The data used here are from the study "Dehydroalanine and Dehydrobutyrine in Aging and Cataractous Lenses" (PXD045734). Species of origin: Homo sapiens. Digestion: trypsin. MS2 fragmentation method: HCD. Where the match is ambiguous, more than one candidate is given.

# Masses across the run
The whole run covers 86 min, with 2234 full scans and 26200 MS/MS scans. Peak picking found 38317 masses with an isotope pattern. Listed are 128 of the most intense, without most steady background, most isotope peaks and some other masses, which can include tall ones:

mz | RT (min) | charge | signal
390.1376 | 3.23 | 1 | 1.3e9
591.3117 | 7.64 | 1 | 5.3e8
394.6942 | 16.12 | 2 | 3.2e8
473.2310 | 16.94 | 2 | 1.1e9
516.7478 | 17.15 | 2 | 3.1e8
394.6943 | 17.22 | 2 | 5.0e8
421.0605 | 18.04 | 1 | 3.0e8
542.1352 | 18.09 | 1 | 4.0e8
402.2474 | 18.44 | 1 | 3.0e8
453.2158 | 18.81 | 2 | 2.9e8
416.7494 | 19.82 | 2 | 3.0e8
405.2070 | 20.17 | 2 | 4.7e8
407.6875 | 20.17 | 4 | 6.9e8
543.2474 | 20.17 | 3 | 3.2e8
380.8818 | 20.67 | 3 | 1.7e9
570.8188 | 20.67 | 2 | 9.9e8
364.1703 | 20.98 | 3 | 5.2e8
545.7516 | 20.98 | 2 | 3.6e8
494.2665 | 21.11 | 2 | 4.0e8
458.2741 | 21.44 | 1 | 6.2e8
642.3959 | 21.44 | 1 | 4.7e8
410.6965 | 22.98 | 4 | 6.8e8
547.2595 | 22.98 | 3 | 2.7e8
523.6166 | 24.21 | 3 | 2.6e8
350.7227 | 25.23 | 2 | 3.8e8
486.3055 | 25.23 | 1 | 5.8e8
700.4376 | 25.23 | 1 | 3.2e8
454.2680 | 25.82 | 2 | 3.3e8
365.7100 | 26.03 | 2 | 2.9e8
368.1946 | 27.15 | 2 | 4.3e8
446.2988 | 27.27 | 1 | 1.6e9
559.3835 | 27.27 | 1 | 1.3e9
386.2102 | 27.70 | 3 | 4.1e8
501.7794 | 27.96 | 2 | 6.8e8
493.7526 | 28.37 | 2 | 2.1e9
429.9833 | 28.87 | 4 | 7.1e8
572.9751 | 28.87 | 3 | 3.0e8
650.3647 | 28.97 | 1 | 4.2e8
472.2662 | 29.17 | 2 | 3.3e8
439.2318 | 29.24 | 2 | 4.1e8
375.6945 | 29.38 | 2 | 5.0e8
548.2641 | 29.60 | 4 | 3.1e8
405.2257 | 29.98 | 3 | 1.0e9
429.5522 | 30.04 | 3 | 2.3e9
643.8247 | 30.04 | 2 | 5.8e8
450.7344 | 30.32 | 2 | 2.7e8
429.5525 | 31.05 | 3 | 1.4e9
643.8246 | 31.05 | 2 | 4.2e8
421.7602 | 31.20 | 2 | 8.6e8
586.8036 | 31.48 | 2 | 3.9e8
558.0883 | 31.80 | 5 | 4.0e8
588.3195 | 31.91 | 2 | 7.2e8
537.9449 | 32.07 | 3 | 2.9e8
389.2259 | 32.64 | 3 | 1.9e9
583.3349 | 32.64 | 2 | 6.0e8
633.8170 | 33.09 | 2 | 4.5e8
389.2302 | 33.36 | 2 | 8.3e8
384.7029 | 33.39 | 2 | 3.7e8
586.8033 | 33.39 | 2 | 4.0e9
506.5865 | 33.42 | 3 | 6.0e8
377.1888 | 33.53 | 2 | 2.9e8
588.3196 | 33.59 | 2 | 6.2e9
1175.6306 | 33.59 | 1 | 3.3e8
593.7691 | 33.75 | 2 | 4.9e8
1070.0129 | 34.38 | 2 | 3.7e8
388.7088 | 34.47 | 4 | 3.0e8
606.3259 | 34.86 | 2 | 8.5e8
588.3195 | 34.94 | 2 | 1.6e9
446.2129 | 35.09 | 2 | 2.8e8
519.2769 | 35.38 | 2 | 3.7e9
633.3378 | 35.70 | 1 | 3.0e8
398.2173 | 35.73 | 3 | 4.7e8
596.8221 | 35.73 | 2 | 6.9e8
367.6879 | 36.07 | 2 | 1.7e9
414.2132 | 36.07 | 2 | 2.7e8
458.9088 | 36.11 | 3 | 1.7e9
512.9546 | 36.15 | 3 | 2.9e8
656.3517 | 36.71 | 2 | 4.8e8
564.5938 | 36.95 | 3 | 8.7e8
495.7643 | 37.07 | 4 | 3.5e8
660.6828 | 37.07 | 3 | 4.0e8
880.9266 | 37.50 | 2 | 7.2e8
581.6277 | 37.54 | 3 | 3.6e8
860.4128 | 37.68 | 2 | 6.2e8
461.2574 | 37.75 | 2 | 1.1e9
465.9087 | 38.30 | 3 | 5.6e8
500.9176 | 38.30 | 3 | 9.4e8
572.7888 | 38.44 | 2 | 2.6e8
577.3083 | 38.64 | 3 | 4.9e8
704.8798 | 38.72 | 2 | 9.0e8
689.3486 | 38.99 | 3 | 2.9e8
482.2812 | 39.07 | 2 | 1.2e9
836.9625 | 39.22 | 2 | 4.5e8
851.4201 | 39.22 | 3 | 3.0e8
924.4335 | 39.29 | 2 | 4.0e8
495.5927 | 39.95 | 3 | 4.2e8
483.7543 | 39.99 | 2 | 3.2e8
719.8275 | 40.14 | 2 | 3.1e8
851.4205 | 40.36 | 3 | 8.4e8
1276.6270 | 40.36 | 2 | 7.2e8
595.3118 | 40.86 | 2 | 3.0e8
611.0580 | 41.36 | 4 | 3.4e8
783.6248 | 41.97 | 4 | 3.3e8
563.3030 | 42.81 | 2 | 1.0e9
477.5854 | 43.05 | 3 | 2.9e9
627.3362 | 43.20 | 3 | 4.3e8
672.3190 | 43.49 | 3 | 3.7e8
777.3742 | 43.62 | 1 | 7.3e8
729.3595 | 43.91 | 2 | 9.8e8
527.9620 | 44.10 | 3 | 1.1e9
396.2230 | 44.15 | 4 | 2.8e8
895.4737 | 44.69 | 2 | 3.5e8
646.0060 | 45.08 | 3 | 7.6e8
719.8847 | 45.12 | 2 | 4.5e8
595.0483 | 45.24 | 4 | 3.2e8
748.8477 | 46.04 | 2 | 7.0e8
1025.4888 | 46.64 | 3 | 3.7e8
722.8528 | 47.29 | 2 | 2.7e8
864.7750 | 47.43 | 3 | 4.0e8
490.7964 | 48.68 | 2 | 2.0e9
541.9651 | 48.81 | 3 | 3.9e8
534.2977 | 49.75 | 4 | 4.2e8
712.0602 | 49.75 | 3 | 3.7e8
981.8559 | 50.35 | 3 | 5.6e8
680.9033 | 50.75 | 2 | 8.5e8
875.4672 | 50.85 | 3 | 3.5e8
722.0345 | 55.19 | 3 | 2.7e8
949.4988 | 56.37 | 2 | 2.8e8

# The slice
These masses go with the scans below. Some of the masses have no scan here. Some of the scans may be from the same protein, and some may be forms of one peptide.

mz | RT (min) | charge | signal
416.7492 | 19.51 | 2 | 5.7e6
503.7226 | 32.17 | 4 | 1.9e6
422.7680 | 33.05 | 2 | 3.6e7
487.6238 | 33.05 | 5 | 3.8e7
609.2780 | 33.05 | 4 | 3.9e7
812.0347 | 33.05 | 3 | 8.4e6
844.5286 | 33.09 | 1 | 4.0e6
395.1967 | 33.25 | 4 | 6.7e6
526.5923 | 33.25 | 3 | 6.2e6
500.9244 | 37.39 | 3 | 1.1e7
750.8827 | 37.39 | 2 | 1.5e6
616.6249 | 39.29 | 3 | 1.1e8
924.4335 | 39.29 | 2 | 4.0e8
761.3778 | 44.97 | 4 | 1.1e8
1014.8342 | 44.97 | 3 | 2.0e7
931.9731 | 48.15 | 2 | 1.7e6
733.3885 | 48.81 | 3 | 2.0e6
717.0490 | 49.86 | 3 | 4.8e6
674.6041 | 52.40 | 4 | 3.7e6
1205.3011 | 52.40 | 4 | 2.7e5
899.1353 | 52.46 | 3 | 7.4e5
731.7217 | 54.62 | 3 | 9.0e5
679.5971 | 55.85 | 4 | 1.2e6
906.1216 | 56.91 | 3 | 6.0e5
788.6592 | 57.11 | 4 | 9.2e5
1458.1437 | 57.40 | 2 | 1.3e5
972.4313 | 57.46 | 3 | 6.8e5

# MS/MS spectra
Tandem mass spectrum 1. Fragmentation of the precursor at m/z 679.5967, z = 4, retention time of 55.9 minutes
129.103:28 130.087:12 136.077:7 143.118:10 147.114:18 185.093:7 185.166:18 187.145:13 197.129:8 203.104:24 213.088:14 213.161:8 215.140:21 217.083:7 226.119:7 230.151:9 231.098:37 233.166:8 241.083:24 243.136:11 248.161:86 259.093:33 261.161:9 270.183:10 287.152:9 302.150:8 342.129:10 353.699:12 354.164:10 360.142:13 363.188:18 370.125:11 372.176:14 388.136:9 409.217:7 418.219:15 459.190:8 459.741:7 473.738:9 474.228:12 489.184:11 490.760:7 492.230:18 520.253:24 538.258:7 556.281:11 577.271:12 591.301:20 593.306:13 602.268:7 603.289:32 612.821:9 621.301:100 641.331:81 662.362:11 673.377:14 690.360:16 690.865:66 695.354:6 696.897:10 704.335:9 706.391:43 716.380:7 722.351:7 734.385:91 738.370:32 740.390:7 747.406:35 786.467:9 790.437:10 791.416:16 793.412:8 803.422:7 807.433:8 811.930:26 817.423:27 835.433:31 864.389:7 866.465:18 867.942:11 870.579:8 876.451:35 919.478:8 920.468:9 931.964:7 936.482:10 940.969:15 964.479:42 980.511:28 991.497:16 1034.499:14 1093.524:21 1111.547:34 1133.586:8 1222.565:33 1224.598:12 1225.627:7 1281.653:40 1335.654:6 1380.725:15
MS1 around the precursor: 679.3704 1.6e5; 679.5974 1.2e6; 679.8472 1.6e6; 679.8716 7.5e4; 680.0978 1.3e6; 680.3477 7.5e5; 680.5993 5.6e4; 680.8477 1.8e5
Ranking:
  FRSETITEEELVGLMNKFVEDTK | 99%
Matched peaks: b5 at 621.301 | b6 at 734.385 | y2 at 248.161 | y11 2+ at 641.331 | y12 2+ at 690.865 | a6 at 706.391 | b8 at 964.479 | y11 at 1281.653 | ET internal at 231.098 | y13 2+ at 747.406 | y15 2+ at 876.451 | y9 at 1111.547 | b10 at 1222.565 | EE internal at 259.093 | y6 at 738.370 | b5-H2O at 603.289 | b7 at 835.433 | y1-H2O at 129.103 | y8 at 980.511 | b7-H2O at 817.423 | y14 2+ at 811.930 | b4 at 520.253 | EE-H2O internal at 241.083 | ET-CO internal at 203.104 | TI internal at 215.140 | b9 at 1093.524 | y5 at 591.301 | y1 at 147.114 | y4 at 492.230 | y3 at 363.188 | LV-CO internal at 185.166 | y7 at 866.465 | y17 2+ at 991.497 | b7 2+ at 418.219 | y12 at 1380.725 | y16 2+ at 940.969 | ET-H2O internal at 213.088 | EEL internal at 372.176 | TEE internal at 360.142 | a5 at 593.306 | TI-CO internal at 187.145 | y1-NH3 at 130.087 | y15-NH3 2+ at 867.942 | EL internal at 243.136 | TEEE internal at 489.184 | y9 2+ at 556.281 | EEE-H2O internal at 370.125 | LVG internal at 270.183 | a8 at 936.482 | EEL-H2O internal at 354.164 | TEE-H2O internal at 342.129 | EEE internal at 388.136 | y2-H2O at 230.151 | b2-NH3 at 287.152 | y10 2+ at 612.821 | b8-H2O 2+ at 473.738 | LV internal at 213.161 | a7 at 807.433 | b5-H2O 2+ at 302.150 | TI-H2O internal at 197.129 | b7-H2O 2+ at 409.217 | y14-NH3 2+ at 803.422 | y8 2+ at 490.760 | SE internal at 217.083 | b6-H2O at 716.380 | y16-H2O 2+ at 931.964 | b9-H2O 2+ at 538.258 | b11 at 1335.654

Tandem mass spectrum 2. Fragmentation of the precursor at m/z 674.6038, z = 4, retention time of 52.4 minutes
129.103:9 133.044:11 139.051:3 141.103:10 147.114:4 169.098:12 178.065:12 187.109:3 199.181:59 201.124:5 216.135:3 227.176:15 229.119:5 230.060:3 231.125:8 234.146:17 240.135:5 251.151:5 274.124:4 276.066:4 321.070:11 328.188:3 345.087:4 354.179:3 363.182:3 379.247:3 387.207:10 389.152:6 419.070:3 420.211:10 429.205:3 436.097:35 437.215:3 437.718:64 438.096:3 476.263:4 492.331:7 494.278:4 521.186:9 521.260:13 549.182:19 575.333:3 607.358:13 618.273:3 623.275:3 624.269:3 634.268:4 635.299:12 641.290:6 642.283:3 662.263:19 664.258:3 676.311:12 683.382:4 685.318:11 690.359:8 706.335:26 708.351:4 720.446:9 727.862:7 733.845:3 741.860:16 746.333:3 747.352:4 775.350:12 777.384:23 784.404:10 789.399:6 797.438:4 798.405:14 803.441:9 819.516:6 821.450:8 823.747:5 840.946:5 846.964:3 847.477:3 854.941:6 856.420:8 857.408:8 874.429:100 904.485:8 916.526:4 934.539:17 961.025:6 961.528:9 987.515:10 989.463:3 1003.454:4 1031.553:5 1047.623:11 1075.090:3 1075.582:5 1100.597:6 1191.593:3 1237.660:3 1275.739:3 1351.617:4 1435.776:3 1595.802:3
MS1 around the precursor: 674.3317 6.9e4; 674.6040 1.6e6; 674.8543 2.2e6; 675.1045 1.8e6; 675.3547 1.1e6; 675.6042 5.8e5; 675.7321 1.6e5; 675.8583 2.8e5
Ranking:
  LIC[+57.0215]C[+57.0215]DILDVLDKHLIPAANTGESK | 99%
Matched peaks: y9 at 874.429 | y9 2+ at 437.718 | a2 at 199.181 | C[+57.0215]C[+57.0215]D internal at 436.097 | y7 at 706.335 | y8 at 777.384 | IC[+57.0215]C[+57.0215]D internal at 549.182 | b5 at 662.263 | y2 at 234.146 | b2 at 227.176 | b13 2+ at 798.405 | y5 at 521.260 | PA internal at 169.098 | y6 at 635.299 | b6 at 775.350 | imm C(cam) at 133.044 | C[+57.0215]C[+57.0215] internal at 321.070 | y4 at 420.211 | b3 at 387.207 | y10 at 987.515 | PA-CO internal at 141.103 | y18 2+ 13C at 961.528 | y1-H2O at 129.103 | y17 2+ at 904.485 | y9-NH3 at 857.408 | y9-H2O at 856.420 | KHLI internal at 492.331 | b13-H2O 2+ at 789.399 | b14 2+ at 854.941 | y18 2+ at 961.025 | C[+57.0215]DI internal at 389.152 | y11 at 1100.597 | DI internal at 229.119 | HL internal at 251.151 | PAA internal at 240.135 | DI-CO internal at 201.124 | y22 3+ at 823.747 | a6 at 747.352 | C[+57.0215]D internal at 276.066 | LDKH internal at 494.278 | IC[+57.0215] internal at 274.124 | y15 2+ at 797.438 | a5 at 634.268 | y13 2+ at 683.382 | b8 at 1003.454 | y1 at 147.114 | PAAN internal at 354.179 | y2-H2O at 216.135 | y12 at 1237.660 | KHL internal at 379.247 | y20 2+ at 1075.090 | y9-NH3 2+ at 429.205 | b13 at 1595.802 | y6-NH3 at 618.273 | LDV internal at 328.188 | y16 2+ at 846.964

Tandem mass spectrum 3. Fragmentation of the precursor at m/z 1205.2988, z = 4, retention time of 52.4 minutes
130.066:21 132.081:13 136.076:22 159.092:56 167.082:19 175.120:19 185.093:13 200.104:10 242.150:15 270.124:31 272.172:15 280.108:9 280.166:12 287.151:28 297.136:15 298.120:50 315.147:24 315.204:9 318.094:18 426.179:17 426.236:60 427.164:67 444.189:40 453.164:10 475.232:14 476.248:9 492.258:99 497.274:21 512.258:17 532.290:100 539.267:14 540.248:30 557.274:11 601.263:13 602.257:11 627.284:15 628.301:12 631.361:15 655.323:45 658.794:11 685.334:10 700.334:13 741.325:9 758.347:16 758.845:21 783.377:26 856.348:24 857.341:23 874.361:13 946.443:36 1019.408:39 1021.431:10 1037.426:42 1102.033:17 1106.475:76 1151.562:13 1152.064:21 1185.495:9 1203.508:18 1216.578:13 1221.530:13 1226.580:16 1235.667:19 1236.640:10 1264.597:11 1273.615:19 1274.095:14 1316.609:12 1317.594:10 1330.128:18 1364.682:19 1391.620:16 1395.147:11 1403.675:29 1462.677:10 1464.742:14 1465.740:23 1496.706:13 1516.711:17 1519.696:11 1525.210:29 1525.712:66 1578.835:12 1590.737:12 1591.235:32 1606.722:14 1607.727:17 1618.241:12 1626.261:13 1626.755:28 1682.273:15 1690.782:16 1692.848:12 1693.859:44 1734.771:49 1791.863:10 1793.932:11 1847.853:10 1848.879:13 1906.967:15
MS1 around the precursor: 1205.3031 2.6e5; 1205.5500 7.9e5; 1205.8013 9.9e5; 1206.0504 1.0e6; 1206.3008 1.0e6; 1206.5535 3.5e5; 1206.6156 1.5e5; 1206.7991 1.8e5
Ranking: not identified

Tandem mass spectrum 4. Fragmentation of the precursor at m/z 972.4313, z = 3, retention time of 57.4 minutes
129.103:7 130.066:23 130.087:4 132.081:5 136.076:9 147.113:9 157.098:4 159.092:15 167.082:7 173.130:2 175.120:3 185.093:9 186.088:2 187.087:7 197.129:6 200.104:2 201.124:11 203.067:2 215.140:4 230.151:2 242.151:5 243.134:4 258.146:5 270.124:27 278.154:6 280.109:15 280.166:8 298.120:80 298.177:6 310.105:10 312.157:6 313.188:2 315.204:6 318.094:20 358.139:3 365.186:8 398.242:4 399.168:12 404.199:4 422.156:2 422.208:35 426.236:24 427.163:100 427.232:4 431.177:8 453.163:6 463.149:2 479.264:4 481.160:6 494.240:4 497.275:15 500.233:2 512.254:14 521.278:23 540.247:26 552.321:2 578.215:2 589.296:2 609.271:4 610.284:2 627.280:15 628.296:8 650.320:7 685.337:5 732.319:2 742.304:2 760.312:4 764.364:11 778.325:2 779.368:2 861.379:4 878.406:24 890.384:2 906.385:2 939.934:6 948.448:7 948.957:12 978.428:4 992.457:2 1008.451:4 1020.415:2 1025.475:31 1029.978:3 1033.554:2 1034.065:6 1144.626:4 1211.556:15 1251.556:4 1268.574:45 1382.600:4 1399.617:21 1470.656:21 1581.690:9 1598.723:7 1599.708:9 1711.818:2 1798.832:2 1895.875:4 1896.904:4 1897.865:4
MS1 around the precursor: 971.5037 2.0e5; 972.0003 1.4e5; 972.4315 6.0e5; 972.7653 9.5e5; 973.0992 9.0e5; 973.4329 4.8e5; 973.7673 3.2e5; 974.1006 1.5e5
Ranking:
  [-17.0265]-QWEISDDYPSLQAMGWFNNEVGSMK | 99%
Matched peaks: b3 at 427.163 | b2 at 298.120 | y11 at 1268.574 | y4 at 422.208 | y9 at 1025.475 | a2 at 270.124 | b4 at 540.247 | y8 at 878.406 | PSLQ internal at 426.236 | y5 at 521.278 | y12 at 1399.617 | y13 at 1470.656 | SDD internal at 318.094 | PSLQA internal at 497.275 | y10 at 1211.556 | b5 at 627.280 | imm W at 159.092 | b2-H2O at 280.109 | a4 at 512.254 | a3 at 399.168 | y17 2+ 13C at 948.957 | y7 at 764.364 | IS internal at 201.124 | imm Y at 136.076 | PS internal at 185.093 | y1 at 147.113 | y14-NH3 at 1581.690 | y3 at 365.186 | PSL-H2O internal at 280.166 | ISDD internal at 431.177 | PS-H2O internal at 167.082 | y1-H2O at 129.103 | y6 at 650.320 | y14 at 1598.723 | y17 2+ at 948.448 | SDDY internal at 481.160 | PSL internal at 298.177 | y17-NH3 2+ at 939.934 | y2 at 278.154 | LQ internal at 242.151 | y9-NH3 at 1008.451 | y8-NH3 at 861.379 | y1-NH3 at 130.087 | y17 at 1895.875 | b5-H2O at 609.271 | y11-NH3 at 1251.556 | EI-CO internal at 215.140 | y4-H2O at 404.199 | VG internal at 157.098 | y12-NH3 at 1382.600 | EI internal at 243.134 | y18 2+ at 1029.978 | NNE internal at 358.139 | QA internal at 200.104 | IS-CO internal at 173.130 | y16 at 1798.832 | LQA internal at 313.188 | SD internal at 203.067 | b6 at 742.304

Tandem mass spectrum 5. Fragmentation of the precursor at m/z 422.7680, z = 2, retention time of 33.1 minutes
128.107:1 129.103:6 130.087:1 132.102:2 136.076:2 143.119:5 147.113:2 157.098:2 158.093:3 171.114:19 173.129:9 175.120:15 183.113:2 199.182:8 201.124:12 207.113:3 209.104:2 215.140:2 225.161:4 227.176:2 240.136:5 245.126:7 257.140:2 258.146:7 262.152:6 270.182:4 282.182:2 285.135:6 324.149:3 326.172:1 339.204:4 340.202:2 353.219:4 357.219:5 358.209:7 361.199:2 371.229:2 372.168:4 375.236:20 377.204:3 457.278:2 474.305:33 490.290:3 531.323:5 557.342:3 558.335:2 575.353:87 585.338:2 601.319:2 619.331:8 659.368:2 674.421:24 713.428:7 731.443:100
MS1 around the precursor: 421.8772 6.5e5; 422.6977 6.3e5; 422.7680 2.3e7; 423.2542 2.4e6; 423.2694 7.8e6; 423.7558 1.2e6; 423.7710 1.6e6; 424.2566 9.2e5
Ranking:
  IGVTVLSR | 85%
  LGVTVLSR | 10%
I/L variants: identical fragment masses.
Matched peaks (top candidate): y7 at 731.443 | y5 at 575.353 | y4 at 474.305 | y6 at 674.421 | y3 at 375.236 | b2 at 171.114 | y1 at 175.120 | VT internal at 201.124 | VT-CO internal at 173.129 | y7-H2O at 713.428 | y3-NH3 at 358.209 | GVT internal at 258.146 | y2-NH3 at 245.126 | GV-CO internal at 129.103 | y2 at 262.152 | GVT-H2O internal at 240.136 | a2 at 143.119 | b3 at 270.182 | b4-H2O at 353.219 | y5-H2O at 557.342 | y1-NH3 at 158.093 | VT-H2O internal at 183.113 | GV internal at 157.098 | b4 at 371.229 | y4-NH3 at 457.278

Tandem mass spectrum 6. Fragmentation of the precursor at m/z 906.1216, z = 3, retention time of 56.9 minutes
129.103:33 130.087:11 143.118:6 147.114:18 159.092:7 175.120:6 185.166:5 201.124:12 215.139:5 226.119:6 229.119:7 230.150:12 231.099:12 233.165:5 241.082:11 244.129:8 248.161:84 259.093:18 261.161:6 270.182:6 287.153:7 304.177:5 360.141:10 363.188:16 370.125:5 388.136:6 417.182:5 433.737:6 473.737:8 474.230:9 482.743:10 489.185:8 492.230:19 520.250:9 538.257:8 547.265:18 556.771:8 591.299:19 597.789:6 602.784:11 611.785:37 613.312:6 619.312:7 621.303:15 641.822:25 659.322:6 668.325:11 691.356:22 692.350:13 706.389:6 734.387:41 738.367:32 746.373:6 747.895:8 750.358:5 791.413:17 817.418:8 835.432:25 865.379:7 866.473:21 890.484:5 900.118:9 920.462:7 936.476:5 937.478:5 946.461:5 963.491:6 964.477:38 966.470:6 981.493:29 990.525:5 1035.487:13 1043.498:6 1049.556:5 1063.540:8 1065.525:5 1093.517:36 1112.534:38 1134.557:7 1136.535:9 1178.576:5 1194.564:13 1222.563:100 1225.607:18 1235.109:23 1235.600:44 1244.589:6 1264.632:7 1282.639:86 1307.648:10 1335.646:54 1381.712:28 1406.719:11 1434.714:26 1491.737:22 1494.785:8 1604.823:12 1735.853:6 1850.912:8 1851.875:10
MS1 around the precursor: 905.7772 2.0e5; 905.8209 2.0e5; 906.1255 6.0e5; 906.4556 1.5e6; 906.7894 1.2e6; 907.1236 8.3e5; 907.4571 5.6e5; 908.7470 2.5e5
Against scan 1, this peptide measures about 0.99 Da heavier. Shared peaks include scan 1's b11, y1, y2, y3, y4, y5, y6 and y7. Shifted by that mass, divided by the ion's charge: that scan's y8 to 981.493, y9 to 1112.534, y9 2+ to 556.771, y10 2+ to 613.312, y11 to 1282.639.
Ranking:
  FRSETITEEELVGLMN[+0.9840]KFVEDTK | 99%
Matched peaks: b10 at 1222.563 | y11 at 1282.639 | y2 at 248.161 | b11 at 1335.646 | b6 at 734.387 | y9 at 1112.534 | b8 at 964.477 | b10 2+ at 611.785 | b9 at 1093.517 | y1-H2O at 129.103 | y6 at 738.367 | y8 at 981.493 | y12 at 1381.712 | b12 at 1434.714 | y11 2+ at 641.822 | b7 at 835.432 | b21 2+ at 1235.109 | b13 at 1491.737 | y12 2+ at 691.356 | y7 at 866.473 | y4 at 492.230 | y5 at 591.299 | b9 2+ at 547.265 | EE internal at 259.093 | y1 at 147.114 | y10 at 1225.607 | y3 at 363.188 | b5 at 621.303 | a10 at 1194.564 | ET internal at 231.099 | y2-H2O at 230.150 | b14 at 1604.823 | VE-CO internal at 201.124 | b10-H2O 2+ at 602.784 | a12 at 1406.719 | b11 2+ at 668.325 | y1-NH3 at 130.087 | EE-H2O internal at 241.082 | b8 2+ at 482.743 | a11 at 1307.648 | TEE internal at 360.141 | parent-H2O 3+ at 900.118 | b4 at 520.250 | b8-NH3 2+ at 474.230 | y13 2+ at 747.895 | y13 at 1494.785 | N[+0.9840]K internal at 244.129 | b8-H2O 2+ at 473.737 | b16 at 1850.912 | b7-H2O at 817.418 | b9-H2O 2+ at 538.257 | b18 2+ at 1063.540 | y9 2+ at 556.771 | TEEE internal at 489.185 | y11-H2O at 1264.632 | b2-NH3 at 287.153 | VE internal at 229.119 | y10 2+ at 613.312 | y7 2+ at 433.737 | y8-H2O at 963.491 | b11-H2O 2+ at 659.322 | b13 2+ at 746.373 | LVG internal at 270.182 | b15 at 1735.853 | EEE internal at 388.136 | a6 at 706.389 | a9 at 1065.525 | TI internal at 215.139 | GLMN[+0.9840] internal at 417.182 | b8-H2O at 946.461 | b2 at 304.177 | EEE-H2O internal at 370.125 | a8 13C at 937.478 | a8 at 936.476

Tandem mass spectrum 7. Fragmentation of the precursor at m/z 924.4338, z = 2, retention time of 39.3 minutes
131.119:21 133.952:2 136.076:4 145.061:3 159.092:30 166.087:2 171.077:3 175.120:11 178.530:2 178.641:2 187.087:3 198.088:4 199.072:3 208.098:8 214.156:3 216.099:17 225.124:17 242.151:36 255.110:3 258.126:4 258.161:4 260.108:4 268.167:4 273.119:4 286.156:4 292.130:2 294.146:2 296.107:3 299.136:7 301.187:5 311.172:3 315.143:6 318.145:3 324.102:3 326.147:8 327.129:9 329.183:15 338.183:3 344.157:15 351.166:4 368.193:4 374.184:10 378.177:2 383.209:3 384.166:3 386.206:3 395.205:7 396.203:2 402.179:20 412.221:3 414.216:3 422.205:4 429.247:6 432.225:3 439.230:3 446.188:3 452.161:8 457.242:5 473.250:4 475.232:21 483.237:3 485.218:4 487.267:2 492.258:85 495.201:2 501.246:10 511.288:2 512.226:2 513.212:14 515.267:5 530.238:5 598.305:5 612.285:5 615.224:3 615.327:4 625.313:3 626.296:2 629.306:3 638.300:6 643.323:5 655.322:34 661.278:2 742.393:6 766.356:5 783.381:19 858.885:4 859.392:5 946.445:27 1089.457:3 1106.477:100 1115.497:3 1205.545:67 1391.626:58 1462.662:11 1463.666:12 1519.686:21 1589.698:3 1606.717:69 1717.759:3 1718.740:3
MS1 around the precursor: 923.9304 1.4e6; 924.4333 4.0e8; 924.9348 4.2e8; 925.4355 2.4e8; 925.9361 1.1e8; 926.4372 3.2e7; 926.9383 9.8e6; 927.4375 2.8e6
Ranking:
  IQSGAWVC[+57.0215]YQYPGYR | 99%
Matched peaks: y8 at 1106.477 | y4 at 492.258 | y13 at 1606.717 | y9 at 1205.545 | y10 at 1391.626 | b2 at 242.151 | y5 at 655.322 | imm W at 159.092 | y7 at 946.445 | y12 at 1519.686 | y4-NH3 at 475.232 | SGAW internal at 402.179 | y6 at 783.381 | b2-NH3 at 225.124 | QS internal at 216.099 | b3 at 329.183 | QSGA internal at 344.157 | y11 13C at 1463.666 | y11 at 1462.662 | y1 at 175.120 | C[+57.0215]YQ internal at 452.161 | y3 at 395.205 | y5-NH3 at 638.300 | a5 at 429.247 | b7 at 742.393 | b5 at 457.242 | a3 at 301.187 | y6-NH3 at 766.356 | y14-H2O 2+ 13C at 859.392 | b6 at 643.323 | WV-CO internal at 258.161 | imm Y at 136.076 | a6 at 615.327 | y14-H2O 2+ at 858.885 | QS-H2O internal at 198.088 | WV internal at 286.156 | b4-H2O at 368.193 | AW internal at 258.126 | QSG internal at 273.119 | VC[+57.0215] internal at 260.108 | a2 at 214.156 | y8-NH3 at 1089.457 | b4 at 386.206 | b5-H2O at 439.230 | y2 at 338.183 | b6-H2O at 625.313 | C[+57.0215]Y-CO internal at 296.107 | C[+57.0215]YQY internal at 615.224 | y14-NH3 at 1717.759 | GAWV internal at 414.216 | QSG-H2O internal at 255.110 | SG internal at 145.061 | WVC[+57.0215] internal at 446.188 | C[+57.0215]Y internal at 324.102 | y13-NH3 at 1589.698 | b3-H2O at 311.172 | YPG internal at 318.145 | y3-NH3 at 378.177 | YQ internal at 292.130 | b6-NH3 at 626.296

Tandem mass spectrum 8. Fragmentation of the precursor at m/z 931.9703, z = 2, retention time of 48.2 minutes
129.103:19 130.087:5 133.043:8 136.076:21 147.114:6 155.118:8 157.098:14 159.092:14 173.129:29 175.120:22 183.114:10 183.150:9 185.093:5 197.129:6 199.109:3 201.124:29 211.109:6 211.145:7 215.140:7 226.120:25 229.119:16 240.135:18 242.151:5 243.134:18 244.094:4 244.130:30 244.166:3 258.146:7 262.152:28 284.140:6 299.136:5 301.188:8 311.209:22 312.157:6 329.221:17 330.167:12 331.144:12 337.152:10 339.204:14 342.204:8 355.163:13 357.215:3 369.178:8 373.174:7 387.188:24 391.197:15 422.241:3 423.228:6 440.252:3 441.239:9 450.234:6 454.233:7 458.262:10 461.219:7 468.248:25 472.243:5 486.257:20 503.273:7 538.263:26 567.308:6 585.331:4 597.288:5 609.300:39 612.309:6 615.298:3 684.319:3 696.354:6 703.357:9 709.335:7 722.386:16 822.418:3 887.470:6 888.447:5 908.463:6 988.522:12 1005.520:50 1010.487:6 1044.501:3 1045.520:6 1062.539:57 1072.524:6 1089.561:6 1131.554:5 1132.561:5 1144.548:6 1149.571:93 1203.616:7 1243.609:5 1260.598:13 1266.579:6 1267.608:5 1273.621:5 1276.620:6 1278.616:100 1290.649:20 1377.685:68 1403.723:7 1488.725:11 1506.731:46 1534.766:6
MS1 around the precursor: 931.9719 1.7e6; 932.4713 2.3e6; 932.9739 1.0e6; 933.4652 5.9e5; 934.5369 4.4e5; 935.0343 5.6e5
Ranking:
  VGSIQ[+0.9840]VESGPWLAFESR | 99%
Matched peaks: y11 at 1278.616 | y10 at 1149.571 | y12 at 1377.685 | y9 at 1062.539 | y8 at 1005.520 | y13 at 1506.731 | y5 at 609.300 | b3 at 244.130 | SI internal at 201.124 | SI-CO internal at 173.129 | y2 at 262.152 | y4 at 538.263 | b3-H2O at 226.120 | b5-H2O at 468.248 | GSIQ[+0.9840] internal at 387.188 | y1 at 175.120 | b5 at 486.257 | a2 at 129.103 | IQ[+0.9840] internal at 243.134 | GSI-H2O internal at 240.135 | a4 at 329.221 | y6 at 722.386 | Q[+0.9840]V internal at 229.119 | y3 at 391.197 | imm W at 159.092 | b4-H2O at 339.204 | b2 at 157.098 | y11-H2O at 1260.598 | SIQ[+0.9840] internal at 330.167 | y13-H2O at 1488.725 | a5 at 458.262 | SI-H2O internal at 183.114 | IQ[+0.9840]V internal at 342.204 | VESG internal at 373.174 | GSI internal at 258.146 | IQ[+0.9840]-CO internal at 215.140 | SIQ[+0.9840]-H2O internal at 312.157 | b7-H2O at 696.354 | y7 at 908.463 | y9-NH3 at 1045.520 | PW internal at 284.140 | y10-H2O 13C at 1132.561 | y10-H2O at 1131.554 | b6 at 585.331 | b4 at 357.215

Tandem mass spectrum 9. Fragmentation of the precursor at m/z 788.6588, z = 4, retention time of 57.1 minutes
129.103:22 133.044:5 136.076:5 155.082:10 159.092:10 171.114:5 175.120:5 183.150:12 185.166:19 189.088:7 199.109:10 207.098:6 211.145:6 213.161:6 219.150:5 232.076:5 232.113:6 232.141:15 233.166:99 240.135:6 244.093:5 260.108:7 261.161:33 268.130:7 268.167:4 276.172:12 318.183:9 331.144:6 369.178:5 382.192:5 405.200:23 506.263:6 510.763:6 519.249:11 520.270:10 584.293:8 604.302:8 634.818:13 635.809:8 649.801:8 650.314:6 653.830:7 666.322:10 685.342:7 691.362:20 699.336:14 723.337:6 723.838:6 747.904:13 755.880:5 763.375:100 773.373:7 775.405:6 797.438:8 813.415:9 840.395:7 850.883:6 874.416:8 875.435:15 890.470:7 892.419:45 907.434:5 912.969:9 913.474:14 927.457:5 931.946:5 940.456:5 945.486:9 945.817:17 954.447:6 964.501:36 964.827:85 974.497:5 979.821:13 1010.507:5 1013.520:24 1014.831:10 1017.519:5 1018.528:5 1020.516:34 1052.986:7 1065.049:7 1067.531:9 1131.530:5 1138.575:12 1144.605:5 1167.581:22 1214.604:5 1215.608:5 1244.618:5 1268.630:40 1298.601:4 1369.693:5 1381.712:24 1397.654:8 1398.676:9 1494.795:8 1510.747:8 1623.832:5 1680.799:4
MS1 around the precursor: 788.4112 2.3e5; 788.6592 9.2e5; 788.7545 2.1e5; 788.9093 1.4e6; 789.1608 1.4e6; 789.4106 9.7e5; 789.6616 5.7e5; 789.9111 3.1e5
Ranking:
  IFGPIWNRDN[+0.9840]IAC[+57.0215]VILTFKEPFGTEGR | 50%
  IFGPIWN[+0.9840]RDNIAC[+57.0215]VILTFKEPFGTEGR | 40%
Same sequence; the site is what is uncertain.
Matched peaks (top candidate): y7 at 763.375 | a2 at 233.166 | y25 3+ 13C at 964.827 | y8 at 892.419 | y11 at 1268.630 | y25 3+ at 964.501 | y9 at 1020.516 | b2 at 261.161 | y26 3+ at 1013.520 | y12 at 1381.712 | y10 at 1167.581 | y12 2+ at 691.362 | VI-CO internal at 185.166 | y24 3+ 13C at 945.817 | y2 at 232.141 | y22 3+ at 875.435 | y16 2+ 13C at 913.474 | y13 2+ at 747.904 | y11 2+ at 634.818 | PI-CO internal at 183.150 | FK internal at 276.172 | y5 at 519.249 | imm W at 159.092 | GP internal at 155.082 | y6 at 666.322 | b3 at 318.183 | y16 2+ at 912.969 | y24 3+ at 945.486 | y21 3+ at 813.415 | y10 2+ at 584.293 | y13 at 1494.795 | y8-H2O at 874.416 | y14 2+ at 797.438 | y26-H2O 2+ at 1510.747 | C[+57.0215]V internal at 260.108 | y20 3+ at 775.405 | PI internal at 211.145 | VI internal at 213.161 | TFKE internal at 506.263 | y9 2+ at 510.763 | AC[+57.0215]V internal at 331.144 | C[+57.0215]V-CO internal at 232.113 | y1 at 175.120 | b10 13C at 1215.608 | y18-NH3 2+ at 1018.528 | b10 at 1214.604 | AC[+57.0215] internal at 232.076 | y7 2+ at 382.192 | imm C(cam) at 133.044 | GPI internal at 268.167

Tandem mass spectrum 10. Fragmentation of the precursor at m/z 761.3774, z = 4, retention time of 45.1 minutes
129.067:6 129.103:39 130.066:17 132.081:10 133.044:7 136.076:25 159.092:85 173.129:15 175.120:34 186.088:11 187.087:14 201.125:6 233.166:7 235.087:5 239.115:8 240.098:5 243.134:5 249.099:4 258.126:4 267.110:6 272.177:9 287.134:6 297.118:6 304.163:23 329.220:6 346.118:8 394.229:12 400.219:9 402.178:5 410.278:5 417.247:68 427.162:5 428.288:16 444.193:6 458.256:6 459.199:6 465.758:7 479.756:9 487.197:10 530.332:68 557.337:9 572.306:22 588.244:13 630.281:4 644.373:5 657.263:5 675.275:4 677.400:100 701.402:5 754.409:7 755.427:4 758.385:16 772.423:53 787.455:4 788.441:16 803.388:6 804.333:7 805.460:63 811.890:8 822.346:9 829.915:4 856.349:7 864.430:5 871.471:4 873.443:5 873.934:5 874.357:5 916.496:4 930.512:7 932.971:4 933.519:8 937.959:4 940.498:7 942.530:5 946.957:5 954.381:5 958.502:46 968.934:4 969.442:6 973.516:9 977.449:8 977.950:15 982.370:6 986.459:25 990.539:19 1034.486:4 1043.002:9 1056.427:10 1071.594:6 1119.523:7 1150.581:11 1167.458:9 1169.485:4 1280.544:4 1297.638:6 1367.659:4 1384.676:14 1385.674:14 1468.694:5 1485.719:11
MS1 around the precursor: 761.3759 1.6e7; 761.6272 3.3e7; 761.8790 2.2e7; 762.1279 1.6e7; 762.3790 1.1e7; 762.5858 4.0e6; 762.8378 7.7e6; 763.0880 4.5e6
Ranking:
  SLKVESGAWIGYEHTSFC[+57.0215]GQQFILER | 99%
Matched peaks: y5 at 677.400 | imm W at 159.092 | y4 at 530.332 | y3 at 417.247 | y6 at 805.460 | b8 at 772.423 | b9 at 958.502 | y1 at 175.120 | y16 2+ at 986.459 | imm Y at 136.076 | y2 at 304.163 | y8 at 990.539 | y6-NH3 at 788.441 | b4 at 428.288 | a2 at 173.129 | y16-NH3 2+ at 977.950 | y11 13C at 1385.674 | y11 at 1384.676 | y6-H2O 2+ at 394.229 | y12 at 1485.719 | GQ internal at 186.088 | y9 at 1150.581 | GYEH internal at 487.197 | b5 at 557.337 | y3-NH3 at 400.219 | y17 2+ at 1043.002 | y8-NH3 at 973.516 | b9 2+ at 479.756 | y13 2+ at 811.890 | HT internal at 239.115 | C[+57.0215]GQ internal at 346.118 | y7 at 933.519 | y16-H2O 2+ at 977.449 | imm C(cam) at 133.044 | a9 at 930.512 | b8-H2O at 754.409 | b9-H2O at 940.498 | b20 2+ at 1119.523 | EH internal at 267.110 | y7-H2O 2+ at 458.256 | b10 at 1071.594 | GA internal at 129.067 | y10 at 1297.638 | y2-NH3 at 287.134 | b2 at 201.125 | y13-NH3 2+ at 803.388 | b3 at 329.220 | b17 2+ at 946.957 | b4-H2O at 410.278 | b16-H2O 2+ at 864.430 | y12-NH3 at 1468.694 | SGAW internal at 402.178 | LE internal at 243.134 | y6-H2O at 787.455 | y11-NH3 at 1367.659 | y17-NH3 2+ at 1034.486 | y7-NH3 at 916.496 | b17-H2O 2+ at 937.959 | b15 2+ at 829.915 | AW internal at 258.126 | EH-H2O internal at 249.099

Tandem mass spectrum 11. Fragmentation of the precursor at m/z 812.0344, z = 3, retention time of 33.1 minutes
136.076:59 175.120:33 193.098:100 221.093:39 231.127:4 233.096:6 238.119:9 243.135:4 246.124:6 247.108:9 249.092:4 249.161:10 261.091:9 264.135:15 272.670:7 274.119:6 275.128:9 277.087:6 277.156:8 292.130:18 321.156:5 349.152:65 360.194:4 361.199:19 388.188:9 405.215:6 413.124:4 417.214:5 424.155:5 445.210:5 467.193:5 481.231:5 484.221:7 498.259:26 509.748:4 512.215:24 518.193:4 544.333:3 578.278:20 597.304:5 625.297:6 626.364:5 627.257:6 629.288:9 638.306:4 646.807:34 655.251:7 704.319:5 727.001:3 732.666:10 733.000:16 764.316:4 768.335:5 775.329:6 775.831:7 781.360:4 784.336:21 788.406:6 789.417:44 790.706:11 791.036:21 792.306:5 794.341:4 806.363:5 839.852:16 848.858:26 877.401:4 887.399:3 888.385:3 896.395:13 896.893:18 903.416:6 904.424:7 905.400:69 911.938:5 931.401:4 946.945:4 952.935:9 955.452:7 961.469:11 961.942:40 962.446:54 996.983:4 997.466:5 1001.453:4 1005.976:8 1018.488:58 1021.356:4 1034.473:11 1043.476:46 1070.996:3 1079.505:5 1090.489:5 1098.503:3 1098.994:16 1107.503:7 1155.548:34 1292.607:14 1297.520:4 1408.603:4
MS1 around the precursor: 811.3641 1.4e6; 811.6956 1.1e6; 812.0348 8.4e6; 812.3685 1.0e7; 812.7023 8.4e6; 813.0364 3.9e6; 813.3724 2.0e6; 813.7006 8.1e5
Ranking:
  GYQYILEC[+57.0215]DHHGGDYKHWR | 99%
Matched peaks: a2 at 193.098 | y14 2+ at 905.400 | b3 at 349.152 | imm Y at 136.076 | y8 at 1018.488 | y15 2+ 13C at 962.446 | y16 2+ at 1043.476 | y5 at 789.417 | y15 2+ at 961.942 | b2 at 221.093 | y10 2+ at 646.807 | y9 at 1155.548 | y1 at 175.120 | y3 at 498.259 | y13 2+ at 848.858 | b4 at 512.215 | y12 2+ at 784.336 | y9 2+ at 578.278 | y2 at 361.199 | YQ internal at 292.130 | y14-NH3 2+ at 896.893 | y17-NH3 2+ at 1098.994 | y13-H2O 2+ at 839.852 | YQ-CO internal at 264.135 | y10 at 1292.607 | y14-H2O 2+ at 896.395 | y16-H2O 2+ at 1034.473 | y7 at 961.469 | YI-CO internal at 249.161 | y15-H2O 2+ at 952.935 | HH internal at 275.128 | YI internal at 277.156 | y12-NH3 2+ at 775.831 | a4 at 484.221 | y17 2+ at 1107.503 | b5 at 625.297 | QYI internal at 405.215 | y12-H2O 2+ at 775.329 | y11 2+ at 704.319 | a3 at 321.156 | a5 at 597.304 | parent-NH3 3+ at 806.363 | LEC[+57.0215]D internal at 518.193 | y8-NH3 at 1001.453 | y8 2+ at 509.748 | LE internal at 243.135 | C[+57.0215]DH internal at 413.124 | y17-H2O 2+ at 1098.503

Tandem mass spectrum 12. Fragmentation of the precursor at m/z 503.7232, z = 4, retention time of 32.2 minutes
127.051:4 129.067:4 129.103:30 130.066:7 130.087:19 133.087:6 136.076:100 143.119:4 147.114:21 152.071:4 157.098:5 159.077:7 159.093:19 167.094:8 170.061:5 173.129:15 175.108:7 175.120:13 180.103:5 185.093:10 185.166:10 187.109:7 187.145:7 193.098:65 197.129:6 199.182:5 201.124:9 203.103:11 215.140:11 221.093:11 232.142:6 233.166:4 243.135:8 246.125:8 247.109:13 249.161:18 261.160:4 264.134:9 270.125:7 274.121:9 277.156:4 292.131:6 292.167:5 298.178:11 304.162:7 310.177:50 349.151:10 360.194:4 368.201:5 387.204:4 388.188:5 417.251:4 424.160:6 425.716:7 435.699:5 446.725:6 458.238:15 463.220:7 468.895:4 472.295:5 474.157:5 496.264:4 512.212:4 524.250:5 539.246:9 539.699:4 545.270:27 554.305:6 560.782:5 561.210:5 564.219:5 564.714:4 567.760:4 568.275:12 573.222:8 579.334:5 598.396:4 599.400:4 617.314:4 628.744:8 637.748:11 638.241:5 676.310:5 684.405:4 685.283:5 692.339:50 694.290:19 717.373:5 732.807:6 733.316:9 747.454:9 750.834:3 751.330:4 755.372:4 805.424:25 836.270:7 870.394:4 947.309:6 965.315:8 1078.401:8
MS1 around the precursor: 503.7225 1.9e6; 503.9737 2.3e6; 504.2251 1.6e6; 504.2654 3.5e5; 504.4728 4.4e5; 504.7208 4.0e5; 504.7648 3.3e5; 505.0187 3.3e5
Against scan 11, the neutral mass is about 422.22 Da lighter. The peaks in common include scan 11's b2, b3 and b4. Shifted by that mass, divided by the ion's charge: that scan's y7 to 539.246 (y5 here), y10 to 870.394 (y7 here), y10 2+ to 435.699 (y7 2+ here), y12 2+ to 573.222 (y9 2+ here), y13 2+ to 637.748 (y10 2+ here).
Ranking:
  GYQYILEC[+57.0215]DH[+57.0215]HGGDYK | 55%
  GYQYILEC[+57.0215]DHH[+57.0215]GGDYK | 20%
Same sequence; the site is what is uncertain.
Matched peaks (top candidate): imm Y at 136.076 | a2 at 193.098 | y2 at 310.177 | y1-H2O at 129.103 | y1 at 147.114 | y1-NH3 at 130.087 | y11 2+ at 694.290 | YQYI internal at 568.275 | y10 2+ at 637.748 | b2 at 221.093 | b3 at 349.151 | y5 at 539.246 | y9 2+ at 573.222 | y10-H2O 2+ at 628.744 | y5 2+ at 270.125 | y11-H2O 2+ at 685.283 | y9-H2O 2+ at 564.219 | y6 at 676.310 | y2-H2O at 292.167 | y7 2+ at 435.699 | y7 at 870.394 | b4 at 512.212 | y9-NH3 2+ at 564.714 | y12 2+ 13C at 751.330 | y12 2+ at 750.834

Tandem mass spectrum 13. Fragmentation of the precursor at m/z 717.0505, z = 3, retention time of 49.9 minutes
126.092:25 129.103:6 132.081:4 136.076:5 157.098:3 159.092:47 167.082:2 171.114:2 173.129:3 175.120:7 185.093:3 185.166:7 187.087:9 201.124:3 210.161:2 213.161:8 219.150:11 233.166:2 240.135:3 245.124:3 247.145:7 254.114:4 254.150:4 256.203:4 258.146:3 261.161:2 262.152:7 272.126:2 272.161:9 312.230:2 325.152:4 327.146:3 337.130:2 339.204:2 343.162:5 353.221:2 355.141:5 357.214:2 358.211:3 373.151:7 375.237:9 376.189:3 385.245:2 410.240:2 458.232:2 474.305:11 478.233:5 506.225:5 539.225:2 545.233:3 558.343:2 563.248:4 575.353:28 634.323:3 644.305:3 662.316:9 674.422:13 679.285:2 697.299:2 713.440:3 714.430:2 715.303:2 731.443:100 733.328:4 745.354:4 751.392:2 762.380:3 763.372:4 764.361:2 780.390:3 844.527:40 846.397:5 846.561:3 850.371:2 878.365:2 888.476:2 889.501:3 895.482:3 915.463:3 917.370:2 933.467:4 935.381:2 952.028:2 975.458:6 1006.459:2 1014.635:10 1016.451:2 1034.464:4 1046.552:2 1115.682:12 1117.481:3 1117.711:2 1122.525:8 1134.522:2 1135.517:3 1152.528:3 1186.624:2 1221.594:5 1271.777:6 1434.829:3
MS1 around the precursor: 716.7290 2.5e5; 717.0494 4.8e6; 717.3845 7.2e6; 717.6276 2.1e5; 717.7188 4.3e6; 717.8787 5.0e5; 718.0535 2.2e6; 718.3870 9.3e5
Compared with scan 5, this peptide measures about 1304.61 Da heavier. Recurring here: that scan's y1, y2, y3, y4, y5, y6 and y7.
Ranking:
  EGWPSSAYGVTK[+42.0106]IGVTVLSR | 90%
Matched peaks: y7 at 731.443 | imm W at 159.092 | y8 at 844.527 | y5 at 575.353 | imm K(ac)-NH3 at 126.092 | y6 at 674.422 | y10 at 1115.682 | y4 at 474.305 | y9 at 1014.635 | y3 at 375.237 | TK[+42.0106] internal at 272.161 | VL internal at 213.161 | y2 at 262.152 | VL-CO internal at 185.166 | y1 at 175.120 | b3 at 373.151 | y12 at 1271.777 | GV-CO internal at 129.103 | PSSA internal at 343.162 | b3-H2O at 355.141 | PSSAY internal at 506.225 | imm Y at 136.076 | b10 at 1034.464 | PSSAYG internal at 563.248 | PSS-H2O internal at 254.114 | TK[+42.0106]-H2O internal at 254.150 | b11 at 1135.517 | VT internal at 201.124 | b12-H2O 2+ at 644.305 | VT-CO internal at 173.129 | GV internal at 157.098 | GVT internal at 258.146 | GVT-H2O internal at 240.135 | y7-H2O at 713.440 | PS internal at 185.093 | y13 at 1434.829 | y2-NH3 at 245.124 | y3-NH3 at 358.211 | b7 at 715.303 | TK[+42.0106]I internal at 385.245 | PSS internal at 272.126 | a8 at 850.371 | GVTV internal at 357.214 | b8 at 878.365 | b10-H2O at 1016.451 | PS-H2O internal at 167.082 | b7-H2O at 697.299 | b5-H2O at 539.225 | IG internal at 171.114 | y10 2+ at 558.343

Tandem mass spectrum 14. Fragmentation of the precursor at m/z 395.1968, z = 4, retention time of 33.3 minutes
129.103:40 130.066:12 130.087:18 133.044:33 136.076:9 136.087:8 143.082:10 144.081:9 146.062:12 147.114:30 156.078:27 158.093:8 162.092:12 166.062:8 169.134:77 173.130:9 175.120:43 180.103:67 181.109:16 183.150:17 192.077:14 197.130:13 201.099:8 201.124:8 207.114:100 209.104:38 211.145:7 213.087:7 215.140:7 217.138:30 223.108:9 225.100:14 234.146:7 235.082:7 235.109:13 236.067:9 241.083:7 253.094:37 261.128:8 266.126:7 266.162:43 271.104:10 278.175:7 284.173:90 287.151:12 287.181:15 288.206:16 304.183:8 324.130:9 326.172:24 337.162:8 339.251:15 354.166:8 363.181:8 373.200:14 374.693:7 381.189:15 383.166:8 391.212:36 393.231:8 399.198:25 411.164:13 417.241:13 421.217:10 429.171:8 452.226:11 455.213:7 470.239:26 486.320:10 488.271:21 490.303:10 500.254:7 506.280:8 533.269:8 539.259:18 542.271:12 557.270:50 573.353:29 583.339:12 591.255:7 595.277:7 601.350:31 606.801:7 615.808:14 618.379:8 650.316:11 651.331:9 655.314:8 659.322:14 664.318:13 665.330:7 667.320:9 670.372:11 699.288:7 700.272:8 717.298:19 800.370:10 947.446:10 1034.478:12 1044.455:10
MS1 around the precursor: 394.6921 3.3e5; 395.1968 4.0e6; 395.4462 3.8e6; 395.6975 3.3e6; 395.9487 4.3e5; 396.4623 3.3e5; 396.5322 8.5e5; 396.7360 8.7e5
Ranking:
  LM[+15.9949]SFRPIC[+57.0215]SAN[+0.9840]HK | 99%
Matched peaks: y2 at 284.173 | y5 at 557.270 | y2-H2O at 266.162 | y1-H2O at 129.103 | SFR internal at 391.212 | imm C(cam) at 133.044 | y1 at 147.114 | y4 at 470.239 | y3 at 399.198 | b5 2+ at 326.172 | y6 at 717.298 | y5-H2O at 539.259 | y1-NH3 at 130.087 | y3-H2O at 381.189 | y11 2+ at 659.322 | y10 2+ at 615.808 | SFR-H2O internal at 373.200 | b2-CH4SO at 197.130 | SAN[+0.9840]H internal at 411.164 | y9 2+ at 542.271 | y4-H2O at 452.226 | y11-H2O 2+ at 650.316 | b5 at 651.331 | AN[+0.9840]H internal at 324.130 | y6-NH3 at 700.272 | b2 at 261.128 | y9-H2O 2+ at 533.269 | y10-H2O 2+ at 606.801 | y8-H2O 2+ at 455.213 | b6 2+ at 374.693 | y6-H2O at 699.288

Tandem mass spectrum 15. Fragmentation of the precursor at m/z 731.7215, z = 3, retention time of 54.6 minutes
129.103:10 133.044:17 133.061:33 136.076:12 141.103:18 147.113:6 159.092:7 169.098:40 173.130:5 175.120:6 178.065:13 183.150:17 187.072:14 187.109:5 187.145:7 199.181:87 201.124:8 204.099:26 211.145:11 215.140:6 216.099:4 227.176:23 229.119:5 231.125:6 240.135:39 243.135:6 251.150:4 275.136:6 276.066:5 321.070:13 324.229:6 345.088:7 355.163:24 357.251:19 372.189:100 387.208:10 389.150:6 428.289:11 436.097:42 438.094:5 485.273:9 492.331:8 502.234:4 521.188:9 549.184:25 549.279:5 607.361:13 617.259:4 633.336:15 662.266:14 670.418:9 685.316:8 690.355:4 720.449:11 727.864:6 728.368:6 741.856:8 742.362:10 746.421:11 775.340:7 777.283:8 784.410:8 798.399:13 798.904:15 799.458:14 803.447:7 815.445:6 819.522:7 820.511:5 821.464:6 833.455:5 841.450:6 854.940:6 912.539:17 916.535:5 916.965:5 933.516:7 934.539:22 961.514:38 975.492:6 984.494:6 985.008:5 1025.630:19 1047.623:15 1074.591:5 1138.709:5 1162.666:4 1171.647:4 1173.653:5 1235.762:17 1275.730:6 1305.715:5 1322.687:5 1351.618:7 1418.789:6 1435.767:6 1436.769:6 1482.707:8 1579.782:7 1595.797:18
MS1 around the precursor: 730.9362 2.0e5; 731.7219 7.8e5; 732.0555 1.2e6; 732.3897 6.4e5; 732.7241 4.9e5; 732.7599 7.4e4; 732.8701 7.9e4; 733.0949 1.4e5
Relative to scan 2, the neutral mass is about 502.24 Da lighter. Shared peaks include that scan's b2, b3, b5, b6, b13, b13 2+ and b14 2+. Shifted by that mass: that scan's y7 to 204.099 (y2 here), y8 to 275.136 (y3 here), y9 to 372.189 (y4 here), y10 to 485.273 (y5 here).
Ranking:
  LIC[+57.0215]C[+57.0215]DILDVLDKHLIPAAN | 99%
Matched peaks: y4 at 372.189 | a2 at 199.181 | C[+57.0215]C[+57.0215]D internal at 436.097 | PAA internal at 240.135 | y9-NH3 at 961.514 | y1 at 133.061 | y2 at 204.099 | IC[+57.0215]C[+57.0215]D internal at 549.184 | y4-NH3 at 355.163 | b2 at 227.176 | b13 at 1595.797 | imm C(cam) at 133.044 | b13 2+ 13C at 798.904 | y2-NH3 at 187.072 | b5 at 662.266 | b13 2+ at 798.399 | b3 at 387.208 | y5 at 485.273 | KHLI internal at 492.331 | b6 at 775.340 | y3 at 275.136 | y13 at 1418.789 | LIP internal at 324.229 | y15-NH3 2+ at 815.445 | b14 2+ at 854.940 | C[+57.0215]DI internal at 389.150 | y17-NH3 2+ at 975.492 | y12 at 1305.715 | y11-NH3 at 1173.653 | y10-NH3 at 1074.591 | C[+57.0215]DIL internal at 502.234

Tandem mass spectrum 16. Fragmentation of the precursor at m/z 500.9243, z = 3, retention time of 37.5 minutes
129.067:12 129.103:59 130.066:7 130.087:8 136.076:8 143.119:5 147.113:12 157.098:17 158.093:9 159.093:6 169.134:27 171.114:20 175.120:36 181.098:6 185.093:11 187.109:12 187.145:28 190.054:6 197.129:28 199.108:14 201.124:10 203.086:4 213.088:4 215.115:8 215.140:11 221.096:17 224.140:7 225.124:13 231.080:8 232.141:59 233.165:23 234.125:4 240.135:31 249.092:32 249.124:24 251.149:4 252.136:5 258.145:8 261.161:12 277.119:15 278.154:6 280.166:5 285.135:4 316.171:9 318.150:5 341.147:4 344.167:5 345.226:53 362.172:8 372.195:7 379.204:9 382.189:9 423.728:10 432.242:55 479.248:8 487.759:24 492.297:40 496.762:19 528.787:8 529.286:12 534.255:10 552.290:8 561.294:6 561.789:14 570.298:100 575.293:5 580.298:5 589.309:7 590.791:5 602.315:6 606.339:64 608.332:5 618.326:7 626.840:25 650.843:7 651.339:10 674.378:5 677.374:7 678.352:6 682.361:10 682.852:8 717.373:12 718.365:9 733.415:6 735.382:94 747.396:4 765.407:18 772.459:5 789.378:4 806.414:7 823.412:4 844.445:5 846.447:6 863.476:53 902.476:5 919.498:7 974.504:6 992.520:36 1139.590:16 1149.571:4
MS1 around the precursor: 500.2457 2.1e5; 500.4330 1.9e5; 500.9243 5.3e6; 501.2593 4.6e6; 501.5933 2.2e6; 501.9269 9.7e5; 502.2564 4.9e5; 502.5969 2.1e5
Ranking:
  M[+15.9949]TIFEKENFIGR | 99%
Matched peaks: y9 2+ at 570.298 | y6 at 735.382 | y5 at 606.339 | y2 at 232.141 | y7 2+ at 432.242 | y7 at 863.476 | y3 at 345.226 | y4 at 492.297 | y1 at 175.120 | y8 at 992.520 | b2 at 249.092 | EK-H2O internal at 240.135 | TI-H2O internal at 197.129 | TI-CO internal at 187.145 | y10 2+ at 626.840 | y8-H2O 2+ at 487.759 | FE-CO internal at 249.124 | IF-CO internal at 233.165 | IG internal at 171.114 | y8 2+ at 496.762 | a2 at 221.096 | y9 at 1139.590 | FE internal at 277.119 | y9-NH3 2+ at 561.789 | y6-H2O at 717.373 | IF internal at 261.161 | b2-CH4SO at 185.093 | TI internal at 215.140 | y7-NH3 2+ at 423.728 | FEKE internal at 534.255 | y1-NH3 at 158.093 | b3 at 362.172 | y2-NH3 at 215.115 | EK internal at 258.145 | b2-H2O at 231.080 | y10-NH3 2+ at 618.326 | y5-NH3 at 589.309 | y7-NH3 at 846.447 | y9-H2O 2+ at 561.294 | y8-H2O at 974.504 | b3-H2O at 344.167 | IG-CO internal at 143.119

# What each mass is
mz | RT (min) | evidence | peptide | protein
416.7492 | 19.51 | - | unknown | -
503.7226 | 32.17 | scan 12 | GYQYILEC[+57.0215]DH[+57.0215]HGGDYK (uncertain) | CRYBA1, if the peptide is right
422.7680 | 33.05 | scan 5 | IGVTVLSR | CBR1 (or a close relative)
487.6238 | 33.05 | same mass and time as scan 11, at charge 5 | GYQYILEC[+57.0215]DHHGGDYKHWR | CRYBA1
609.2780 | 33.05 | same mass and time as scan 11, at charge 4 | GYQYILEC[+57.0215]DHHGGDYKHWR | CRYBA1
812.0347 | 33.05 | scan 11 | GYQYILEC[+57.0215]DHHGGDYKHWR | CRYBA1
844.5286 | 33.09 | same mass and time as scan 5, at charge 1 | IGVTVLSR | CBR1 (or a close relative)
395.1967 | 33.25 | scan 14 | LM[+15.9949]SFRPIC[+57.0215]SAN[+0.9840]HK | CRYBA1
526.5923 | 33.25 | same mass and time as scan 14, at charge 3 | LM[+15.9949]SFRPIC[+57.0215]SAN[+0.9840]HK | CRYBA1
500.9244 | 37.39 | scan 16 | M[+15.9949]TIFEKENFIGR | CRYBA1
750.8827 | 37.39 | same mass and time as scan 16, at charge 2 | M[+15.9949]TIFEKENFIGR | CRYBA1
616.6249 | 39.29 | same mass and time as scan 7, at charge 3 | IQSGAWVC[+57.0215]YQYPGYR | CRYBA1
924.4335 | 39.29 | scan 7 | IQSGAWVC[+57.0215]YQYPGYR | CRYBA1
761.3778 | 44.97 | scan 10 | SLKVESGAWIGYEHTSFC[+57.0215]GQQFILER | CRYBA1
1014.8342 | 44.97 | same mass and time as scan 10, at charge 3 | SLKVESGAWIGYEHTSFC[+57.0215]GQQFILER | CRYBA1
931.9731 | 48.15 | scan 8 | VGSIQ[+0.9840]VESGPWLAFESR | CRYBB3
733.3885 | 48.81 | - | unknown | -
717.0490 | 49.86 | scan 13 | EGWPSSAYGVTK[+42.0106]IGVTVLSR | CBR1
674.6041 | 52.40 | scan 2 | LIC[+57.0215]C[+57.0215]DILDVLDKHLIPAANTGESK | YWHAE
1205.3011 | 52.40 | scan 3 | unknown | -
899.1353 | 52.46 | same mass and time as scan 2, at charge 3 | LIC[+57.0215]C[+57.0215]DILDVLDKHLIPAANTGESK | YWHAE
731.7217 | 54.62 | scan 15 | LIC[+57.0215]C[+57.0215]DILDVLDKHLIPAAN | YWHAE
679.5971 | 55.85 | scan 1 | FRSETITEEELVGLMNKFVEDTK | CBR1
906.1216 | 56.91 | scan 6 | FRSETITEEELVGLMN[+0.9840]KFVEDTK | CBR1
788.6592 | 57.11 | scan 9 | IFGPIWNRDN[+0.9840]IAC[+57.0215]VILTFKEPFGTEGR (site uncertain) | G6PD
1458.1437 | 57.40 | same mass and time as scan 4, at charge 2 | [-17.0265]-QWEISDDYPSLQAMGWFNNEVGSMK | CRYBA1
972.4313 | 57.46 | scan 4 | [-17.0265]-QWEISDDYPSLQAMGWFNNEVGSMK | CRYBA1

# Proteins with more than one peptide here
- Scans 1, 5, 6 and 13: 3 peptides of Carbonyl reductase [NADPH] 1 (CBR1, P16152). These scans cover residues 158-180 and 187-206 of its 277 residues. 1 of the peptides could also come from a close relative.
- Scans 2 and 15: 2 peptides of 14-3-3 protein epsilon (YWHAE, P62258). These scans cover residues 95-118 of its 255 residues.
- Scans 4, 7, 10, 11, 14 and 16: 6 peptides of Beta-crystallin A3 (CRYBA1, P05813). These scans cover residues 65-90, 110-122 and 126-196 of its 215 residues. Scan 12 may belong here too.